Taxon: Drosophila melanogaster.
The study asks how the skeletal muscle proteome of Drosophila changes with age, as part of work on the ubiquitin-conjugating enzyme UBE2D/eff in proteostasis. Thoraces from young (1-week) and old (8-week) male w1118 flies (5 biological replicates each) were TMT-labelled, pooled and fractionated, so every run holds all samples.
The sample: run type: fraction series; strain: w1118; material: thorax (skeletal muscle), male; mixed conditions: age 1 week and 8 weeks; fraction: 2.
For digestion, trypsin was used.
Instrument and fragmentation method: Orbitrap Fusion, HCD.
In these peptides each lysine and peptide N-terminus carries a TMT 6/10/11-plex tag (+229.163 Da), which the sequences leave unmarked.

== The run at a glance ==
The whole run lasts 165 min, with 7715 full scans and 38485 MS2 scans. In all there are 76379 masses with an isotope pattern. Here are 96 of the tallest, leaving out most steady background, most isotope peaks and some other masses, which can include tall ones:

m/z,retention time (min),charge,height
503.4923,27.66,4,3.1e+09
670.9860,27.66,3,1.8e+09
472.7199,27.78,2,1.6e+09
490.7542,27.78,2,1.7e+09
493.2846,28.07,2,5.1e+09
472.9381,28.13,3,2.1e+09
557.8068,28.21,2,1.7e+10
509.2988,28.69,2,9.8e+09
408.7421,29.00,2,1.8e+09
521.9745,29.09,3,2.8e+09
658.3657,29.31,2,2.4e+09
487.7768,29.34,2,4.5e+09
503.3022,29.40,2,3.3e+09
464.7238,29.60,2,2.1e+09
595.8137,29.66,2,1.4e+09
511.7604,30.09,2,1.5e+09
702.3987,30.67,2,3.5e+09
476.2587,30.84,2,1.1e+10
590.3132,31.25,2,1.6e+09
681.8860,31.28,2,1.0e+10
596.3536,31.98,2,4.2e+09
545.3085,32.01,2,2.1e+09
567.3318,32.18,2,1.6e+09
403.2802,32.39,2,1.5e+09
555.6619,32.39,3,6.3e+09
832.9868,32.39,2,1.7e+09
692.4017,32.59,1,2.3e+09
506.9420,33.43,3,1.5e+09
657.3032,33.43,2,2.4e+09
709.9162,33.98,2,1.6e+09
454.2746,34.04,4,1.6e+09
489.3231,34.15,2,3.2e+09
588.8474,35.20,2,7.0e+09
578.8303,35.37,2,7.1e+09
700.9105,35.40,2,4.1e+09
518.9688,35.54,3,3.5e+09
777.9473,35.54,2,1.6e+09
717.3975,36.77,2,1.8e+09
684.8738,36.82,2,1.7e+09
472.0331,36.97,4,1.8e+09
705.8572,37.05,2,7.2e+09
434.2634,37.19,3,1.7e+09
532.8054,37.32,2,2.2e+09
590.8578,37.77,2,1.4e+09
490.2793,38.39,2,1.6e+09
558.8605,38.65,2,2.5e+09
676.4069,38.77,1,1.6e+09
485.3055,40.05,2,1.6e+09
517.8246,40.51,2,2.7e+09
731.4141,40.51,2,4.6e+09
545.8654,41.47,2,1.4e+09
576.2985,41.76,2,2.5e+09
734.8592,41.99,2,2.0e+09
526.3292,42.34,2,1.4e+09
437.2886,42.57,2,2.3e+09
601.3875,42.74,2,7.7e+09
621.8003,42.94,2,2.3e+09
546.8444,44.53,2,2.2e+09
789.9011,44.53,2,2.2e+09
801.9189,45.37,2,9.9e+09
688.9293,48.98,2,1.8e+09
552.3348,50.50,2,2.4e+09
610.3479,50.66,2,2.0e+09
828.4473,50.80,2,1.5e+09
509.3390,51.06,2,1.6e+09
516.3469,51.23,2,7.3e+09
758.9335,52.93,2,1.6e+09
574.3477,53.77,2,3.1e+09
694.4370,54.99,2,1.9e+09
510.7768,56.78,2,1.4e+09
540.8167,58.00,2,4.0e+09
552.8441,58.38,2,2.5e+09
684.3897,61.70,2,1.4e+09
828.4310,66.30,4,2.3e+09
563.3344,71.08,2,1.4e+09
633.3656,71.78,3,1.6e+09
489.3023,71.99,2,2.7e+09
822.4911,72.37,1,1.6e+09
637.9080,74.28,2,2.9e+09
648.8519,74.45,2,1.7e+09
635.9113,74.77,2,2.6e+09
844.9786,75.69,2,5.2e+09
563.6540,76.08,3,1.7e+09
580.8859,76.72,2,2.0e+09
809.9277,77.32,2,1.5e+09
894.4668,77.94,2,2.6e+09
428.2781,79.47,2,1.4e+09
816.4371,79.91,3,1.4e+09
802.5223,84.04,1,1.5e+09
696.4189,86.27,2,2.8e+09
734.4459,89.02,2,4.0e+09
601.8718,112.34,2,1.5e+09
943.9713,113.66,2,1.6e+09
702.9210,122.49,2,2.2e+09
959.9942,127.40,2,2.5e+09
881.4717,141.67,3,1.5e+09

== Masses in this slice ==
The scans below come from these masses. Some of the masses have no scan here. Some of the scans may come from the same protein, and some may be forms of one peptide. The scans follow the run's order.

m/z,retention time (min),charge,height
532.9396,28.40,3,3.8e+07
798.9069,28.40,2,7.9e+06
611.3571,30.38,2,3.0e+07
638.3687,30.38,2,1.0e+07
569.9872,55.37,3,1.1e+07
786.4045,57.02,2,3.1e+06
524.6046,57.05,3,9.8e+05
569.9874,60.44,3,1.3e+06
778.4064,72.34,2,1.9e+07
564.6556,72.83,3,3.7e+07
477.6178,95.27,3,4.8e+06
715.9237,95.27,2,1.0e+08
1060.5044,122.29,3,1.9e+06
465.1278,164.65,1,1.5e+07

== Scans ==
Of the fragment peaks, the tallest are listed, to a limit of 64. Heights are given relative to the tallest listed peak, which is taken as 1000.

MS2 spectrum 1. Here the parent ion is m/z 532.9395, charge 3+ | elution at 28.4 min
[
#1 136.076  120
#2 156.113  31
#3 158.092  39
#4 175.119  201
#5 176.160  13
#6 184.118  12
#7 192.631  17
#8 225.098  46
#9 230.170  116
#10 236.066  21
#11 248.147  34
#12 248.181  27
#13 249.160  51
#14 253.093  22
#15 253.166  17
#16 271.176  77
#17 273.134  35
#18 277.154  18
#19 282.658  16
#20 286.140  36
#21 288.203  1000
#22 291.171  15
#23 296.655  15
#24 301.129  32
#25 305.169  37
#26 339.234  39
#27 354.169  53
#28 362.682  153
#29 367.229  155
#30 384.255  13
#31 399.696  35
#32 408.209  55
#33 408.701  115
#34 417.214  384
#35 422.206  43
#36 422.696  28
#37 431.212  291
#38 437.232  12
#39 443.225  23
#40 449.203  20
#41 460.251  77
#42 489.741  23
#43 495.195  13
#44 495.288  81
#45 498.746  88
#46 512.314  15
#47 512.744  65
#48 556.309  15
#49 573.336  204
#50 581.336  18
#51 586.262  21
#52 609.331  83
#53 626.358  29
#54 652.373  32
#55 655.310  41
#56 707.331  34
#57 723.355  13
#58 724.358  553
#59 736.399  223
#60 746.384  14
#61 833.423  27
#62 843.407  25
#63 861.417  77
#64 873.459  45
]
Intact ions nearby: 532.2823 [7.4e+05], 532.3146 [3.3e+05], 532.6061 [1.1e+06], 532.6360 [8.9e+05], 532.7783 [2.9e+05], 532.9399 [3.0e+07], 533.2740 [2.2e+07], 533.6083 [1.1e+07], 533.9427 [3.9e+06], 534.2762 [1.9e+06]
Interpretation: HQNDHYIGDIR [near certain]
Source protein: Ankyrin 2, isoform U (Ank2, M9MRX4)
Fragment ions: 136.076 -> immonium Y | 158.092 -> y1-NH3 | 175.119 -> y1 | 184.118 -> b1^2 | 225.098 -> internal DH-CO | 230.170 -> tag ion | 248.147 -> b2^2 | 249.160 -> internal YI-CO | 253.093 -> internal DH | 271.176 -> y2-NH3 | 273.134 -> internal HY-CO | 277.154 -> internal YI | 286.140 -> internal IGD | 288.203 -> y2 | 296.655 -> b3-NH3^2 | 301.129 -> internal HY | 305.169 -> b3^2 | 339.234 -> a1 | 354.169 -> b4-NH3^2 | 362.682 -> b4^2 | 367.229 -> b1 | 422.206 -> b5-H2O^2 | 422.696 -> b5-NH3^2 | 431.212 -> b5^2 | 437.232 -> y7^2 | 443.225 -> y4-NH3 | 449.203 -> internal YIGD | 460.251 -> y4 | 495.195 -> internal QNDH | 495.288 -> b2 | 512.744 -> b6^2 | 556.309 -> y5-NH3 | 573.336 -> y5 | 581.336 -> a3 | 609.331 -> b3 | 655.310 -> b9^2 | 707.331 -> b4-NH3 | 724.358 -> b4 | 736.399 -> y6 | 833.423 -> a5 | 843.407 -> b5-H2O | 861.417 -> b5 | 873.459 -> y7

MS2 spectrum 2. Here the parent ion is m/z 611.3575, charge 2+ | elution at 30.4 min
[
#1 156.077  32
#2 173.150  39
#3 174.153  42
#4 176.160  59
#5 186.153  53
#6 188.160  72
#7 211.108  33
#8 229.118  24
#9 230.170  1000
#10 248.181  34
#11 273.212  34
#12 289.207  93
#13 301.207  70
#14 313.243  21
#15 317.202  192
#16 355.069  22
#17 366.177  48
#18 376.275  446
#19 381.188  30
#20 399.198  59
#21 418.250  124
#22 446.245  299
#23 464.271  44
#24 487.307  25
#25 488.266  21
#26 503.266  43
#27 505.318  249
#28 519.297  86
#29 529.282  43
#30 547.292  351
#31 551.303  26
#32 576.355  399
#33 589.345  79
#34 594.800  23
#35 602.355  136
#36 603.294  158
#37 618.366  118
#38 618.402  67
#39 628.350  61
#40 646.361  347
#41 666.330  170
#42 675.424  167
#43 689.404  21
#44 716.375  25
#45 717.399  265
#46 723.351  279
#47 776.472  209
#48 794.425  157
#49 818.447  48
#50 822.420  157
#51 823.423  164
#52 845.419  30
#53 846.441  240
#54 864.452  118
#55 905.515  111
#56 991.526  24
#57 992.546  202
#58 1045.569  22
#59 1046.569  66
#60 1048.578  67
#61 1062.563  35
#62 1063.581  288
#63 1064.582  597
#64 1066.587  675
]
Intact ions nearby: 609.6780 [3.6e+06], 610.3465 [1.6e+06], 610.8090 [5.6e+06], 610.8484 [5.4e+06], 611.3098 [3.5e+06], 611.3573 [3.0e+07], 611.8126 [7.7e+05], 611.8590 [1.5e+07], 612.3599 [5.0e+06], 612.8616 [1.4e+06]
Interpretation: SETVAEK [near certain]
Source protein: Ankyrin 2, isoform U (Ank2, M9MRX4)
Fragment ions: 230.170 -> tag ion | 289.207 -> a1 | 317.202 -> b1 | 376.275 -> y1 | 418.250 -> a2 | 446.245 -> b2 | 487.307 -> y2-H2O | 505.318 -> y2 | 519.297 -> a3 | 529.282 -> b3-H2O | 547.292 -> b3 | 576.355 -> y3 | 602.355 -> p-H2O^2 | 618.366 -> a4 | 628.350 -> b4-H2O | 646.361 -> b4 | 675.424 -> y4 | 689.404 -> a5 | 717.399 -> b5 | 776.472 -> y5 | 818.447 -> a6 | 846.441 -> b6 | 905.515 -> y6

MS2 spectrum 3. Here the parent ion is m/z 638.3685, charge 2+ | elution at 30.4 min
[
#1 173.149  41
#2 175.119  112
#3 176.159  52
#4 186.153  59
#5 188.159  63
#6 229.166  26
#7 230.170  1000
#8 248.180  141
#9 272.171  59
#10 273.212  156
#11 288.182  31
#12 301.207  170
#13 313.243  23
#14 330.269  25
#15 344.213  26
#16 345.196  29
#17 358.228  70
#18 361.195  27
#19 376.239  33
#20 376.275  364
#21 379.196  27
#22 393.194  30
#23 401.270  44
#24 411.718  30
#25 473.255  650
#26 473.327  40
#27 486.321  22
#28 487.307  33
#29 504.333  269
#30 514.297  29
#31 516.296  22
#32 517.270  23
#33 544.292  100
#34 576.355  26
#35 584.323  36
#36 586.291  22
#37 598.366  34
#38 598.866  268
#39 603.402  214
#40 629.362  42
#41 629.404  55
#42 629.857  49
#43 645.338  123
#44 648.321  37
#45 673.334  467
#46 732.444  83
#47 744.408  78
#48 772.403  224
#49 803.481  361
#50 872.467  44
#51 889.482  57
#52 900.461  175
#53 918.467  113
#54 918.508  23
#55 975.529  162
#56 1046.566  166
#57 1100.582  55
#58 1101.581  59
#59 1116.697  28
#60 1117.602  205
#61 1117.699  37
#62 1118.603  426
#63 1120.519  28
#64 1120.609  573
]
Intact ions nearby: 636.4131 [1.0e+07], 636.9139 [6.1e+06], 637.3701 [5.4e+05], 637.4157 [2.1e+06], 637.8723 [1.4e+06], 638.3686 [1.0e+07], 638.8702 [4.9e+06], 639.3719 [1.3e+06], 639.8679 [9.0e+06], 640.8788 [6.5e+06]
Interpretation: AGDAEVQK [near certain]
Source protein: Ankyrin 2, isoform U (Ank2, M9MRX4)
Fragment ions: 230.170 -> tag ion | 273.212 -> a1 | 301.207 -> b1 | 358.228 -> b2 | 376.275 -> y1 | 473.255 -> b3 | 486.321 -> y2-H2O | 487.307 -> y2-NH3 | 504.333 -> y2 | 516.296 -> a4 | 544.292 -> b4 | 603.402 -> y3 | 629.362 -> p-H2O^2 | 629.857 -> p-NH3^2 | 645.338 -> a5 | 673.334 -> b5 | 732.444 -> y4 | 744.408 -> a6 | 772.403 -> b6 | 803.481 -> y5 | 872.467 -> a7 | 900.461 -> b7 | 918.508 -> y6 | 975.529 -> y7

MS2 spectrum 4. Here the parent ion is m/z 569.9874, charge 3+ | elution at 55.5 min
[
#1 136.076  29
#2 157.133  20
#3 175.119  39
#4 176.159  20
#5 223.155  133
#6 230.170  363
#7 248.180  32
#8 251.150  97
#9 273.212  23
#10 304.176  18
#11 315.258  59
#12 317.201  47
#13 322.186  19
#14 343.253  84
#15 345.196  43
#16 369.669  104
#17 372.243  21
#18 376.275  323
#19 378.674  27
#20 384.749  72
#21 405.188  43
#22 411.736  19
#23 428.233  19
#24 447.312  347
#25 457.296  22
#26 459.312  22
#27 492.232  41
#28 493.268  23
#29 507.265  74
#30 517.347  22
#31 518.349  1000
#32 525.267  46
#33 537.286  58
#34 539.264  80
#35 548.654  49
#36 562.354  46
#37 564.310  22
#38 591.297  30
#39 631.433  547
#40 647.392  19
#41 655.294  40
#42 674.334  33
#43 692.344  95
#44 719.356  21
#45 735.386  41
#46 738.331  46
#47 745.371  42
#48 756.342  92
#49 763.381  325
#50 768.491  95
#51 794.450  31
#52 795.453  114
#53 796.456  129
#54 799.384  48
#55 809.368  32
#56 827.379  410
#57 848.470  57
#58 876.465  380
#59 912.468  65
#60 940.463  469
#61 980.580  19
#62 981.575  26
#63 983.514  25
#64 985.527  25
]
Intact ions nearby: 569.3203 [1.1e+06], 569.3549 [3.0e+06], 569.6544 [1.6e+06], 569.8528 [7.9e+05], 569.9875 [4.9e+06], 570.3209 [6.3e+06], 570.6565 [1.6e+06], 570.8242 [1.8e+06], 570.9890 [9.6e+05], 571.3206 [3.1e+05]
Interpretation: DM[+15.9949]YTALHIAAK [near certain]
Source protein: Ankyrin 2, isoform U (Ank2, M9MRX4)
Fragment ions: 136.076 -> immonium Y | 223.155 -> internal LH-CO | 230.170 -> tag ion | 251.150 -> internal LH | 317.201 -> a1 | 322.186 -> internal ALH | 345.196 -> b1 | 376.275 -> y1 | 384.749 -> y5^2 | 428.233 -> b2-CH4SO | 447.312 -> y2 | 492.232 -> b2 | 518.349 -> y3 | 539.264 -> b7^2 | 548.654 -> p-CH4SO^3 | 564.310 -> p-NH3^3 | 591.297 -> b3-CH4SO | 631.433 -> y4 | 655.294 -> b3 | 692.344 -> b4-CH4SO | 738.331 -> b4-H2O | 756.342 -> b4 | 763.381 -> b5-CH4SO | 768.491 -> y5 | 799.384 -> a5 | 809.368 -> b5-H2O | 827.379 -> b5 | 876.465 -> b6-CH4SO | 912.468 -> a6 | 940.463 -> b6

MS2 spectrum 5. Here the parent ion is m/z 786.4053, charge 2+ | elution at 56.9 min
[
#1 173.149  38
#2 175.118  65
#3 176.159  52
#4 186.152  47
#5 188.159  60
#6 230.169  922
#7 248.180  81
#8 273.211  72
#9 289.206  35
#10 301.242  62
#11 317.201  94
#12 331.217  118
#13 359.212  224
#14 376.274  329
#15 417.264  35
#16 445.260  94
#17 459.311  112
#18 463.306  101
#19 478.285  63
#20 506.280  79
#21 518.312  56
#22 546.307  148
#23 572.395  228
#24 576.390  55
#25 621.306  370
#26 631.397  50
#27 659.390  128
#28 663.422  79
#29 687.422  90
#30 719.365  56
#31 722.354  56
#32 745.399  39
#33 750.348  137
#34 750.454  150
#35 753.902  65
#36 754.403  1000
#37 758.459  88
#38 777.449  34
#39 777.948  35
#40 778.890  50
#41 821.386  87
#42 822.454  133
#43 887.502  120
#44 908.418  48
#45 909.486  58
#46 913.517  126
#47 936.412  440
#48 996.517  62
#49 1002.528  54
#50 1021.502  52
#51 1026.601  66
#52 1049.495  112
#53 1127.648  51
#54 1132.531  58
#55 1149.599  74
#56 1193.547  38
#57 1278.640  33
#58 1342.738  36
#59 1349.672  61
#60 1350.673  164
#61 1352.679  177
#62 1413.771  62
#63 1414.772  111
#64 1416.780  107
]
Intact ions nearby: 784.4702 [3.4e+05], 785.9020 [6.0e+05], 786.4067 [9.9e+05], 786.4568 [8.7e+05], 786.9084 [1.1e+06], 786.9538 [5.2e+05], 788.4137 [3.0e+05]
Interpretation: EFDEADLM[+15.9949]K [near certain]
Source protein: Ankyrin 2, isoform U (Ank2, M9MRX4)
Fragment ions: 230.169 -> tag ion | 331.217 -> a1 | 359.212 -> b1 | 376.274 -> y1 | 459.311 -> y2-CH4SO | 478.285 -> a2 | 506.280 -> b2 | 572.395 -> y3-CH4SO | 621.306 -> b3 | 687.422 -> y4-CH4SO | 722.354 -> a4 | 750.348 -> b4 | 754.403 -> p-CH4SO^2 | 758.459 -> y5-CH4SO | 821.386 -> b5 | 822.454 -> y5 | 887.502 -> y6-CH4SO | 908.418 -> a6 | 936.412 -> b6 | 1002.528 -> y7-CH4SO | 1021.502 -> a7 | 1049.495 -> b7 | 1132.531 -> b8-CH4SO | 1149.599 -> y8-CH4SO

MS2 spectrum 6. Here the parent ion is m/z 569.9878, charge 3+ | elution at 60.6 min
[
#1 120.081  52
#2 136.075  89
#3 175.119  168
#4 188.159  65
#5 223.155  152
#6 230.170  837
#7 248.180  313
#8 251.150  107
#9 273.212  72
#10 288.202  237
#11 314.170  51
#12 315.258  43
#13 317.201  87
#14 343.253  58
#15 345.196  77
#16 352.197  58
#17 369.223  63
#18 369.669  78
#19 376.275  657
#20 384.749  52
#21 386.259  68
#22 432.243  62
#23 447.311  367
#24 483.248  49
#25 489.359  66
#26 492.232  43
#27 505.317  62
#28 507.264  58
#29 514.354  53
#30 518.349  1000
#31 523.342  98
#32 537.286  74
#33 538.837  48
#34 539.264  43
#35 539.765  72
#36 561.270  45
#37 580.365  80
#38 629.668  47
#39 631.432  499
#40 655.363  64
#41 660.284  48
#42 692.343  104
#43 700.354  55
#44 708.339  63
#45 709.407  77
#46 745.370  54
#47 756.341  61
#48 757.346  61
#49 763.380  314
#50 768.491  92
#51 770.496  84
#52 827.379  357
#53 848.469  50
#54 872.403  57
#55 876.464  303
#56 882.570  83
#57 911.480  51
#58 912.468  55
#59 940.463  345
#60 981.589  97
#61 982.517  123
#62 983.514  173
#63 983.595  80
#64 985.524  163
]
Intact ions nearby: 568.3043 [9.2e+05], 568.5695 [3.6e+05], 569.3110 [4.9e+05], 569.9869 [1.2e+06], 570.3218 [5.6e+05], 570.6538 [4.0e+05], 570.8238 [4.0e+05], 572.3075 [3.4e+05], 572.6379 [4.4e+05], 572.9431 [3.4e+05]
The same precursor as scan 4, but 5 min later. Recurring here: that scan's b6, b7^2, y1, y2, y3, y4, y5 and y5^2.
Interpretation: DM[+15.9949]YTALHIAAK [near certain]
Source protein: Ankyrin 2, isoform U (Ank2, M9MRX4)
Fragment ions: 136.075 -> immonium Y | 223.155 -> internal LH-CO | 230.170 -> tag ion | 251.150 -> internal LH | 317.201 -> a1 | 345.196 -> b1 | 376.275 -> y1 | 384.749 -> y5^2 | 447.311 -> y2 | 492.232 -> b2 | 518.349 -> y3 | 539.264 -> b7^2 | 631.432 -> y4 | 692.343 -> b4-CH4SO | 756.341 -> b4 | 763.380 -> b5-CH4SO | 768.491 -> y5 | 827.379 -> b5 | 876.464 -> b6-CH4SO | 912.468 -> a6 | 940.463 -> b6

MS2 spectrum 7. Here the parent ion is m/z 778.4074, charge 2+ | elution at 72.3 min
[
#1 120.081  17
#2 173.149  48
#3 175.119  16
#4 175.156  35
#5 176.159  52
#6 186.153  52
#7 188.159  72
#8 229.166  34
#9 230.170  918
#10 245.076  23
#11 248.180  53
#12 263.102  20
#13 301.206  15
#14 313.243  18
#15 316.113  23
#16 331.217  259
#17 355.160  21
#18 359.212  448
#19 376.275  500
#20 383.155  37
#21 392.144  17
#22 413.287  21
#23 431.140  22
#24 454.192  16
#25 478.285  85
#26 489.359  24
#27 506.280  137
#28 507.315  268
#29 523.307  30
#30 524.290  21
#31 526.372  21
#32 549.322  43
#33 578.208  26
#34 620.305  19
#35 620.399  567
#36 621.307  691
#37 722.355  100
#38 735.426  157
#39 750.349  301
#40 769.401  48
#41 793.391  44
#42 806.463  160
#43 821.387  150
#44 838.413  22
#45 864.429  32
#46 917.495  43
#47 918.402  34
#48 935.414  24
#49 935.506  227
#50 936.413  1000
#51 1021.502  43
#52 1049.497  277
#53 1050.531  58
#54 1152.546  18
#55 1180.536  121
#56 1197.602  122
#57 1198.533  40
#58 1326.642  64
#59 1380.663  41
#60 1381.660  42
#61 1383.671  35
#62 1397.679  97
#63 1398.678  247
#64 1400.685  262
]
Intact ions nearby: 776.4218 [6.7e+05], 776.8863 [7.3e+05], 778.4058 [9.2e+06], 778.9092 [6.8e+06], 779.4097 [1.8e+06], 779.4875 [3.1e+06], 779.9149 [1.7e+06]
Compared with scan 5, the neutral mass is about 16.00 Da lighter. The peaks in common include that scan's b1, b2, b3, b4, b5, b6, b7 and y1. Moved by the same mass: that scan's y5 to 806.463.
Interpretation: EFDEADLMK [near certain]
Source protein: Ankyrin 2, isoform U (Ank2, M9MRX4)
Fragment ions: 120.081 -> immonium F | 230.170 -> tag ion | 245.076 -> internal DE | 263.102 -> internal FD | 316.113 -> internal DEA | 331.217 -> a1 | 359.212 -> b1 | 376.275 -> y1 | 392.144 -> internal FDE | 431.140 -> internal DEAD | 478.285 -> a2 | 506.280 -> b2 | 507.315 -> y2 | 620.399 -> y3 | 621.307 -> b3 | 722.355 -> a4 | 735.426 -> y4 | 750.349 -> b4 | 769.401 -> p-H2O^2 | 793.391 -> a5 | 806.463 -> y5 | 821.387 -> b5 | 917.495 -> y6-H2O | 918.402 -> b6-H2O | 935.506 -> y6 | 936.413 -> b6 | 1021.502 -> a7 | 1049.497 -> b7 | 1050.531 -> y7 | 1152.546 -> a8 | 1180.536 -> b8 | 1197.602 -> y8

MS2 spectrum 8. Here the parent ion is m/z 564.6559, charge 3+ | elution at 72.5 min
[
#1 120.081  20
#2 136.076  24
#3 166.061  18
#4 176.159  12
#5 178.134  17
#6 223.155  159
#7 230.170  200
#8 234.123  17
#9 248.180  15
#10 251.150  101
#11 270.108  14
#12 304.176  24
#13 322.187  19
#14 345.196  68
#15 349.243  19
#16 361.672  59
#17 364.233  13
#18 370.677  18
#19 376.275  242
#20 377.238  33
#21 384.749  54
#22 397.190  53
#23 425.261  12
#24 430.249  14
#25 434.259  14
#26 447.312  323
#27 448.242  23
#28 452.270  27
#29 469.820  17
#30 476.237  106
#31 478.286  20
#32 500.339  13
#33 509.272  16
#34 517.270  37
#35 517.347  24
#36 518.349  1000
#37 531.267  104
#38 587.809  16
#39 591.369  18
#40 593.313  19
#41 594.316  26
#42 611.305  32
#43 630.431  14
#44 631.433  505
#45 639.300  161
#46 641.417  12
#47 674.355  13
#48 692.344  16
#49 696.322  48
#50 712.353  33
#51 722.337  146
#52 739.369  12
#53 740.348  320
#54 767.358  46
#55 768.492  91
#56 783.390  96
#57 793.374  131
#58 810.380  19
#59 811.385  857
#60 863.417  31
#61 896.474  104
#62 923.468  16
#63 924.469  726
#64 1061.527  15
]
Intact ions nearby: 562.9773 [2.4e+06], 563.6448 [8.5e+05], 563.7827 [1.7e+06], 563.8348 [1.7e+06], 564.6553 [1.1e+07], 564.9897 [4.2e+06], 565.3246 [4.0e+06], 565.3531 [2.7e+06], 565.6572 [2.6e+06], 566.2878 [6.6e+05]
Compared with scan 4, this peptide measures about 15.99 Da lighter. The peaks in common include that scan's b1, y1, y2, y3, y4, y5 and y5^2. Moved by the same mass: scan 4's b2 to 476.237, b3 to 639.300, b4 to 740.348, b5 to 811.385, b6 to 924.469.
Interpretation: DMYTALHIAAK [near certain]
Source protein: Ankyrin 2, isoform U (Ank2, M9MRX4)
Fragment ions: 136.076 -> immonium Y | 223.155 -> internal LH-CO | 230.170 -> tag ion | 251.150 -> internal LH | 322.187 -> internal ALH | 345.196 -> b1 | 364.233 -> internal LHI | 376.275 -> y1 | 384.749 -> y5^2 | 447.312 -> y2 | 448.242 -> a2 | 476.237 -> b2 | 500.339 -> y3-H2O | 518.349 -> y3 | 531.267 -> b7^2 | 587.809 -> b8^2 | 611.305 -> a3 | 631.433 -> y4 | 639.300 -> b3 | 712.353 -> a4 | 722.337 -> b4-H2O | 740.348 -> b4 | 768.492 -> y5 | 783.390 -> a5 | 793.374 -> b5-H2O | 811.385 -> b5 | 896.474 -> a6 | 924.469 -> b6 | 1061.527 -> b7

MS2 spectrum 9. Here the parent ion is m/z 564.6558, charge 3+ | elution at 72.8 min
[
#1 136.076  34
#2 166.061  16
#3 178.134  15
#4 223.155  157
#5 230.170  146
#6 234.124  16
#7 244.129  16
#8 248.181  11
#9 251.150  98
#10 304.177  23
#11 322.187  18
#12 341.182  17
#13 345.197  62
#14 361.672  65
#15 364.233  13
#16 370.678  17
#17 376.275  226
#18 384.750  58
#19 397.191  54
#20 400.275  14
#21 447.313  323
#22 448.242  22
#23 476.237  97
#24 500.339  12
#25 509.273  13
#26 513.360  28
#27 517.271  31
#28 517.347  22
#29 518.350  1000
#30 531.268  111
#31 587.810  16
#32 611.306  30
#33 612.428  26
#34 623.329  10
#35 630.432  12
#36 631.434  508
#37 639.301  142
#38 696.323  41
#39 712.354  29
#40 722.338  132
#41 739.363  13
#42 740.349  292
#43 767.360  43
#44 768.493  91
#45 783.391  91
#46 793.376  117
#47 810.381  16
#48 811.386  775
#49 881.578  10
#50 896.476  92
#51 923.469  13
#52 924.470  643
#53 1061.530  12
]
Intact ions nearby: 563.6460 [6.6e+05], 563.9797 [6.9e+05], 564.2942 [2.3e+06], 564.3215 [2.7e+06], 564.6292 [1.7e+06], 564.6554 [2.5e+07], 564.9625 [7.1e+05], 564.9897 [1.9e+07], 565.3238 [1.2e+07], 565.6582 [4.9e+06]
Same precursor as scan 8 and at about the same time. The peaks in common include that scan's b7^2, b8^2, y1, y2, y3, y4, y5 and y5^2.
Interpretation: DMYTALHIAAK [near certain]
Source protein: Ankyrin 2, isoform U (Ank2, M9MRX4)
Fragment ions: 136.076 -> immonium Y | 223.155 -> internal LH-CO | 230.170 -> tag ion | 251.150 -> internal LH | 322.187 -> internal ALH | 345.197 -> b1 | 364.233 -> internal LHI | 376.275 -> y1 | 384.750 -> y5^2 | 447.313 -> y2 | 448.242 -> a2 | 476.237 -> b2 | 500.339 -> y3-H2O | 518.350 -> y3 | 531.268 -> b7^2 | 587.810 -> b8^2 | 611.306 -> a3 | 623.329 -> b9^2 | 631.434 -> y4 | 639.301 -> b3 | 712.354 -> a4 | 722.338 -> b4-H2O | 740.349 -> b4 | 768.493 -> y5 | 783.391 -> a5 | 793.376 -> b5-H2O | 811.386 -> b5 | 881.578 -> y6 | 896.476 -> a6 | 924.470 -> b6 | 1061.530 -> b7

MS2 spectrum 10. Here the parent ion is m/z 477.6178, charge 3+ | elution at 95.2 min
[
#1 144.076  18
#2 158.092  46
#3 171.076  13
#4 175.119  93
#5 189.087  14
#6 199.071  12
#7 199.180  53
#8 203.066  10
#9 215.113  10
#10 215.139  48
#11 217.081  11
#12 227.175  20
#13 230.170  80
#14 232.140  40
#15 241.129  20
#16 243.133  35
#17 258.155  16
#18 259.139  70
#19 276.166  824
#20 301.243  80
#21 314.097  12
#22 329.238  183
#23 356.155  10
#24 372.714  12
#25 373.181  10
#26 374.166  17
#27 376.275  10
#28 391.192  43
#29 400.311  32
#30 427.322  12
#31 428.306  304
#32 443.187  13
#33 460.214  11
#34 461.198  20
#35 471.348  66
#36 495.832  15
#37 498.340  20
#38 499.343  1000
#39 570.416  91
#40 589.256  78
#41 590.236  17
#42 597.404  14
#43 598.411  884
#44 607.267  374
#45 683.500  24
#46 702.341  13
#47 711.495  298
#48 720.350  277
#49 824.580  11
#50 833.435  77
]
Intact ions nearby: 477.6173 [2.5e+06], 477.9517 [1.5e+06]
Interpretation: VVAVLLESDTR [near certain]
Source protein: Ankyrin 2, isoform U (Ank2, M9MRX4)
Fragment ions: 158.092 -> y1-NH3 | 175.119 -> y1 | 189.087 -> internal ES-CO | 199.071 -> internal ES-H2O | 199.180 -> internal LL-CO | 203.066 -> internal SD | 215.139 -> internal LE-CO | 217.081 -> internal ES | 227.175 -> internal LL | 230.170 -> tag ion | 243.133 -> internal LE | 258.155 -> y2-H2O | 259.139 -> y2-NH3 | 276.166 -> y2 | 301.243 -> a1 | 329.238 -> b1 | 373.181 -> y3-H2O | 374.166 -> y3-NH3 | 391.192 -> y3 | 400.311 -> a2 | 428.306 -> b2 | 460.214 -> y4-H2O | 461.198 -> y4-NH3 | 471.348 -> a3 | 499.343 -> b3 | 570.416 -> a4 | 589.256 -> y5-H2O | 590.236 -> y5-NH3 | 598.411 -> b4 | 607.267 -> y5 | 683.500 -> a5 | 702.341 -> y6-H2O | 711.495 -> b5 | 720.350 -> y6 | 824.580 -> b6 | 833.435 -> y7

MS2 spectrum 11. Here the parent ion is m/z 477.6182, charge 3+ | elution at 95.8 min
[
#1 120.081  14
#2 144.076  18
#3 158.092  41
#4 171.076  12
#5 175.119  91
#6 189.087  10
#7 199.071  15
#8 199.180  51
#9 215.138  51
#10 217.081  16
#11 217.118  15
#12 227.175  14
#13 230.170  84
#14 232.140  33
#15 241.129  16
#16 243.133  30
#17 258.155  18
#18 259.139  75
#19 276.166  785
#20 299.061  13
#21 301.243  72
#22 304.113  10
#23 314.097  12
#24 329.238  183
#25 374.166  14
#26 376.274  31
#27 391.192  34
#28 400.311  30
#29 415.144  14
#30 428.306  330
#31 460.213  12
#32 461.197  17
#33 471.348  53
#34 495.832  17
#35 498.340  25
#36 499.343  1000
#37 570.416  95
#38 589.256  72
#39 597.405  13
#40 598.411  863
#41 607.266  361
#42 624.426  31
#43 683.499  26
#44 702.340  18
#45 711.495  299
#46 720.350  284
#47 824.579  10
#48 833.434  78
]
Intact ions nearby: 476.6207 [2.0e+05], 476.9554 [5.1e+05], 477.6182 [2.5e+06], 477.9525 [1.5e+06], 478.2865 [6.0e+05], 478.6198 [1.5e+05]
The same precursor as scan 10. The peaks in common include scan 10's b5, b6, y1, y2, y3, y5, y6 and y7.
Interpretation: VVAVLLESDTR [near certain]
Source protein: Ankyrin 2, isoform U (Ank2, M9MRX4)
Fragment ions: 158.092 -> y1-NH3 | 175.119 -> y1 | 189.087 -> internal ES-CO | 199.071 -> internal ES-H2O | 199.180 -> internal LL-CO | 215.138 -> internal LE-CO | 217.081 -> internal ES | 227.175 -> internal LL | 230.170 -> tag ion | 243.133 -> internal LE | 258.155 -> y2-H2O | 259.139 -> y2-NH3 | 276.166 -> y2 | 301.243 -> a1 | 304.113 -> internal SDT | 329.238 -> b1 | 374.166 -> y3-NH3 | 391.192 -> y3 | 400.311 -> a2 | 428.306 -> b2 | 460.213 -> y4-H2O | 461.197 -> y4-NH3 | 471.348 -> a3 | 499.343 -> b3 | 570.416 -> a4 | 589.256 -> y5-H2O | 598.411 -> b4 | 607.266 -> y5 | 683.499 -> a5 | 702.340 -> y6-H2O | 711.495 -> b5 | 720.350 -> y6 | 824.579 -> b6 | 833.434 -> y7

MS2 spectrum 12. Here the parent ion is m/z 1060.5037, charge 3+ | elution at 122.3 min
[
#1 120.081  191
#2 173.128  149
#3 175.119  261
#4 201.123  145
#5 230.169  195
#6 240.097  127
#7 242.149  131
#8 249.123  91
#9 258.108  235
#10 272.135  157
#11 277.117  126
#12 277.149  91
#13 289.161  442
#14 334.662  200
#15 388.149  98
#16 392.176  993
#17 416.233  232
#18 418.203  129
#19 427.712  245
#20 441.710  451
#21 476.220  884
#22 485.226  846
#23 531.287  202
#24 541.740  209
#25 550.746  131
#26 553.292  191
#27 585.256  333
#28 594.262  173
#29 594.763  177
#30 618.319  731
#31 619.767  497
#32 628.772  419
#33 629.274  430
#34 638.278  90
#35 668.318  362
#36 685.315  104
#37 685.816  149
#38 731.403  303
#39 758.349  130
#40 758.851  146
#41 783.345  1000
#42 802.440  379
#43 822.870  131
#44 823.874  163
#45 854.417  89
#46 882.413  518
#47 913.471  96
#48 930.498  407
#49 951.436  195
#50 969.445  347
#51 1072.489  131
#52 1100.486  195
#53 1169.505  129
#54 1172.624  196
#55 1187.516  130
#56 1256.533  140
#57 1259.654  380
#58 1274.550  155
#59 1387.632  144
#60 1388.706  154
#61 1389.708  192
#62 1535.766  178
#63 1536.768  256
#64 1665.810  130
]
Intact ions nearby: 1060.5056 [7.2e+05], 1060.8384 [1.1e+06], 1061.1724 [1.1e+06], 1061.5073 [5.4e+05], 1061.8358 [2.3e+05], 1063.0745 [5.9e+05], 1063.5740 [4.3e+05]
Interpretation: GEHDDVSMSSLQEFESLEQAISLENR [near certain]
Source protein: Ankyrin 2, isoform U (Ank2, M9MRX4)
Fragment ions: 120.081 -> immonium F | 173.128 -> internal SL-CO | 175.119 -> y1 | 201.123 -> internal SL | 230.169 -> tag ion | 240.097 -> internal QE-H2O | 242.149 -> internal LQ | 249.123 -> internal EF-CO | 258.108 -> internal QE | 272.135 -> y2-NH3 | 277.117 -> internal EF | 277.149 -> b3^2 | 289.161 -> y2 | 334.662 -> b4^2 | 392.176 -> b5^2 | 416.233 -> b2 | 418.203 -> y3 | 441.710 -> b6^2 | 476.220 -> b7-H2O^2 | 485.226 -> b7^2 | 531.287 -> y4 | 541.740 -> b8-H2O^2 | 550.746 -> b8^2 | 553.292 -> b3 | 585.256 -> b9-H2O^2 | 594.262 -> b9^2 | 594.763 -> b9^2 13C | 618.319 -> y5 | 628.772 -> b10-H2O^2 | 629.274 -> b10-H2O^2 13C | 668.318 -> b4 | 685.315 -> b11-H2O^2 | 685.816 -> b11-H2O^2 13C | 731.403 -> y6 | 758.349 -> b12^2 | 758.851 -> b12^2 13C | 783.345 -> b5 | 802.440 -> y7 | 822.870 -> b13^2 | 854.417 -> a6 | 882.413 -> b6 | 913.471 -> y8-NH3 | 930.498 -> y8 | 951.436 -> b7-H2O | 969.445 -> b7 | 1072.489 -> a8 | 1100.486 -> b8 | 1169.505 -> b9-H2O | 1172.624 -> y10 | 1187.516 -> b9 | 1256.533 -> b10-H2O | 1259.654 -> y11 | 1274.550 -> b10 | 1387.632 -> b11 | 1388.706 -> y12 | 1389.708 -> y12 13C | 1535.766 -> y13 | 1536.768 -> y13 13C

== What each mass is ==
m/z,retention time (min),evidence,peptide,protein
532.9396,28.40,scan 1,HQNDHYIGDIR,Ank2
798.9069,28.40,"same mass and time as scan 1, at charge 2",HQNDHYIGDIR,Ank2
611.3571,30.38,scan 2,SETVAEK,Ank2
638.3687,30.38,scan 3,AGDAEVQK,Ank2
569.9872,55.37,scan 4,DM[+15.9949]YTALHIAAK,Ank2
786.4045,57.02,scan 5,EFDEADLM[+15.9949]K,Ank2
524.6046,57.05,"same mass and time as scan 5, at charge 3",EFDEADLM[+15.9949]K,Ank2
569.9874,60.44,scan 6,DM[+15.9949]YTALHIAAK,Ank2
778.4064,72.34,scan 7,EFDEADLMK,Ank2
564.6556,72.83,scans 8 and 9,DMYTALHIAAK,Ank2
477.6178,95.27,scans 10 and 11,VVAVLLESDTR,Ank2
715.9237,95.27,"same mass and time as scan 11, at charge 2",VVAVLLESDTR,Ank2
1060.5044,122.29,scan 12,GEHDDVSMSSLQEFESLEQAISLENR,Ank2
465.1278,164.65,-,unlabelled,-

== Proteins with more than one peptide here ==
- Scans 1, 2, 3, 4, 5, 6, 7, 8, 9, 10, 11 and 12: 7 peptides of Ankyrin 2, isoform U (Ank2, M9MRX4). These scans cover residues 158-168, 501-511, 1412-1422, 1507-1515, 1997-2003, 10832-10839 and 13175-13200 of its 13559 residues.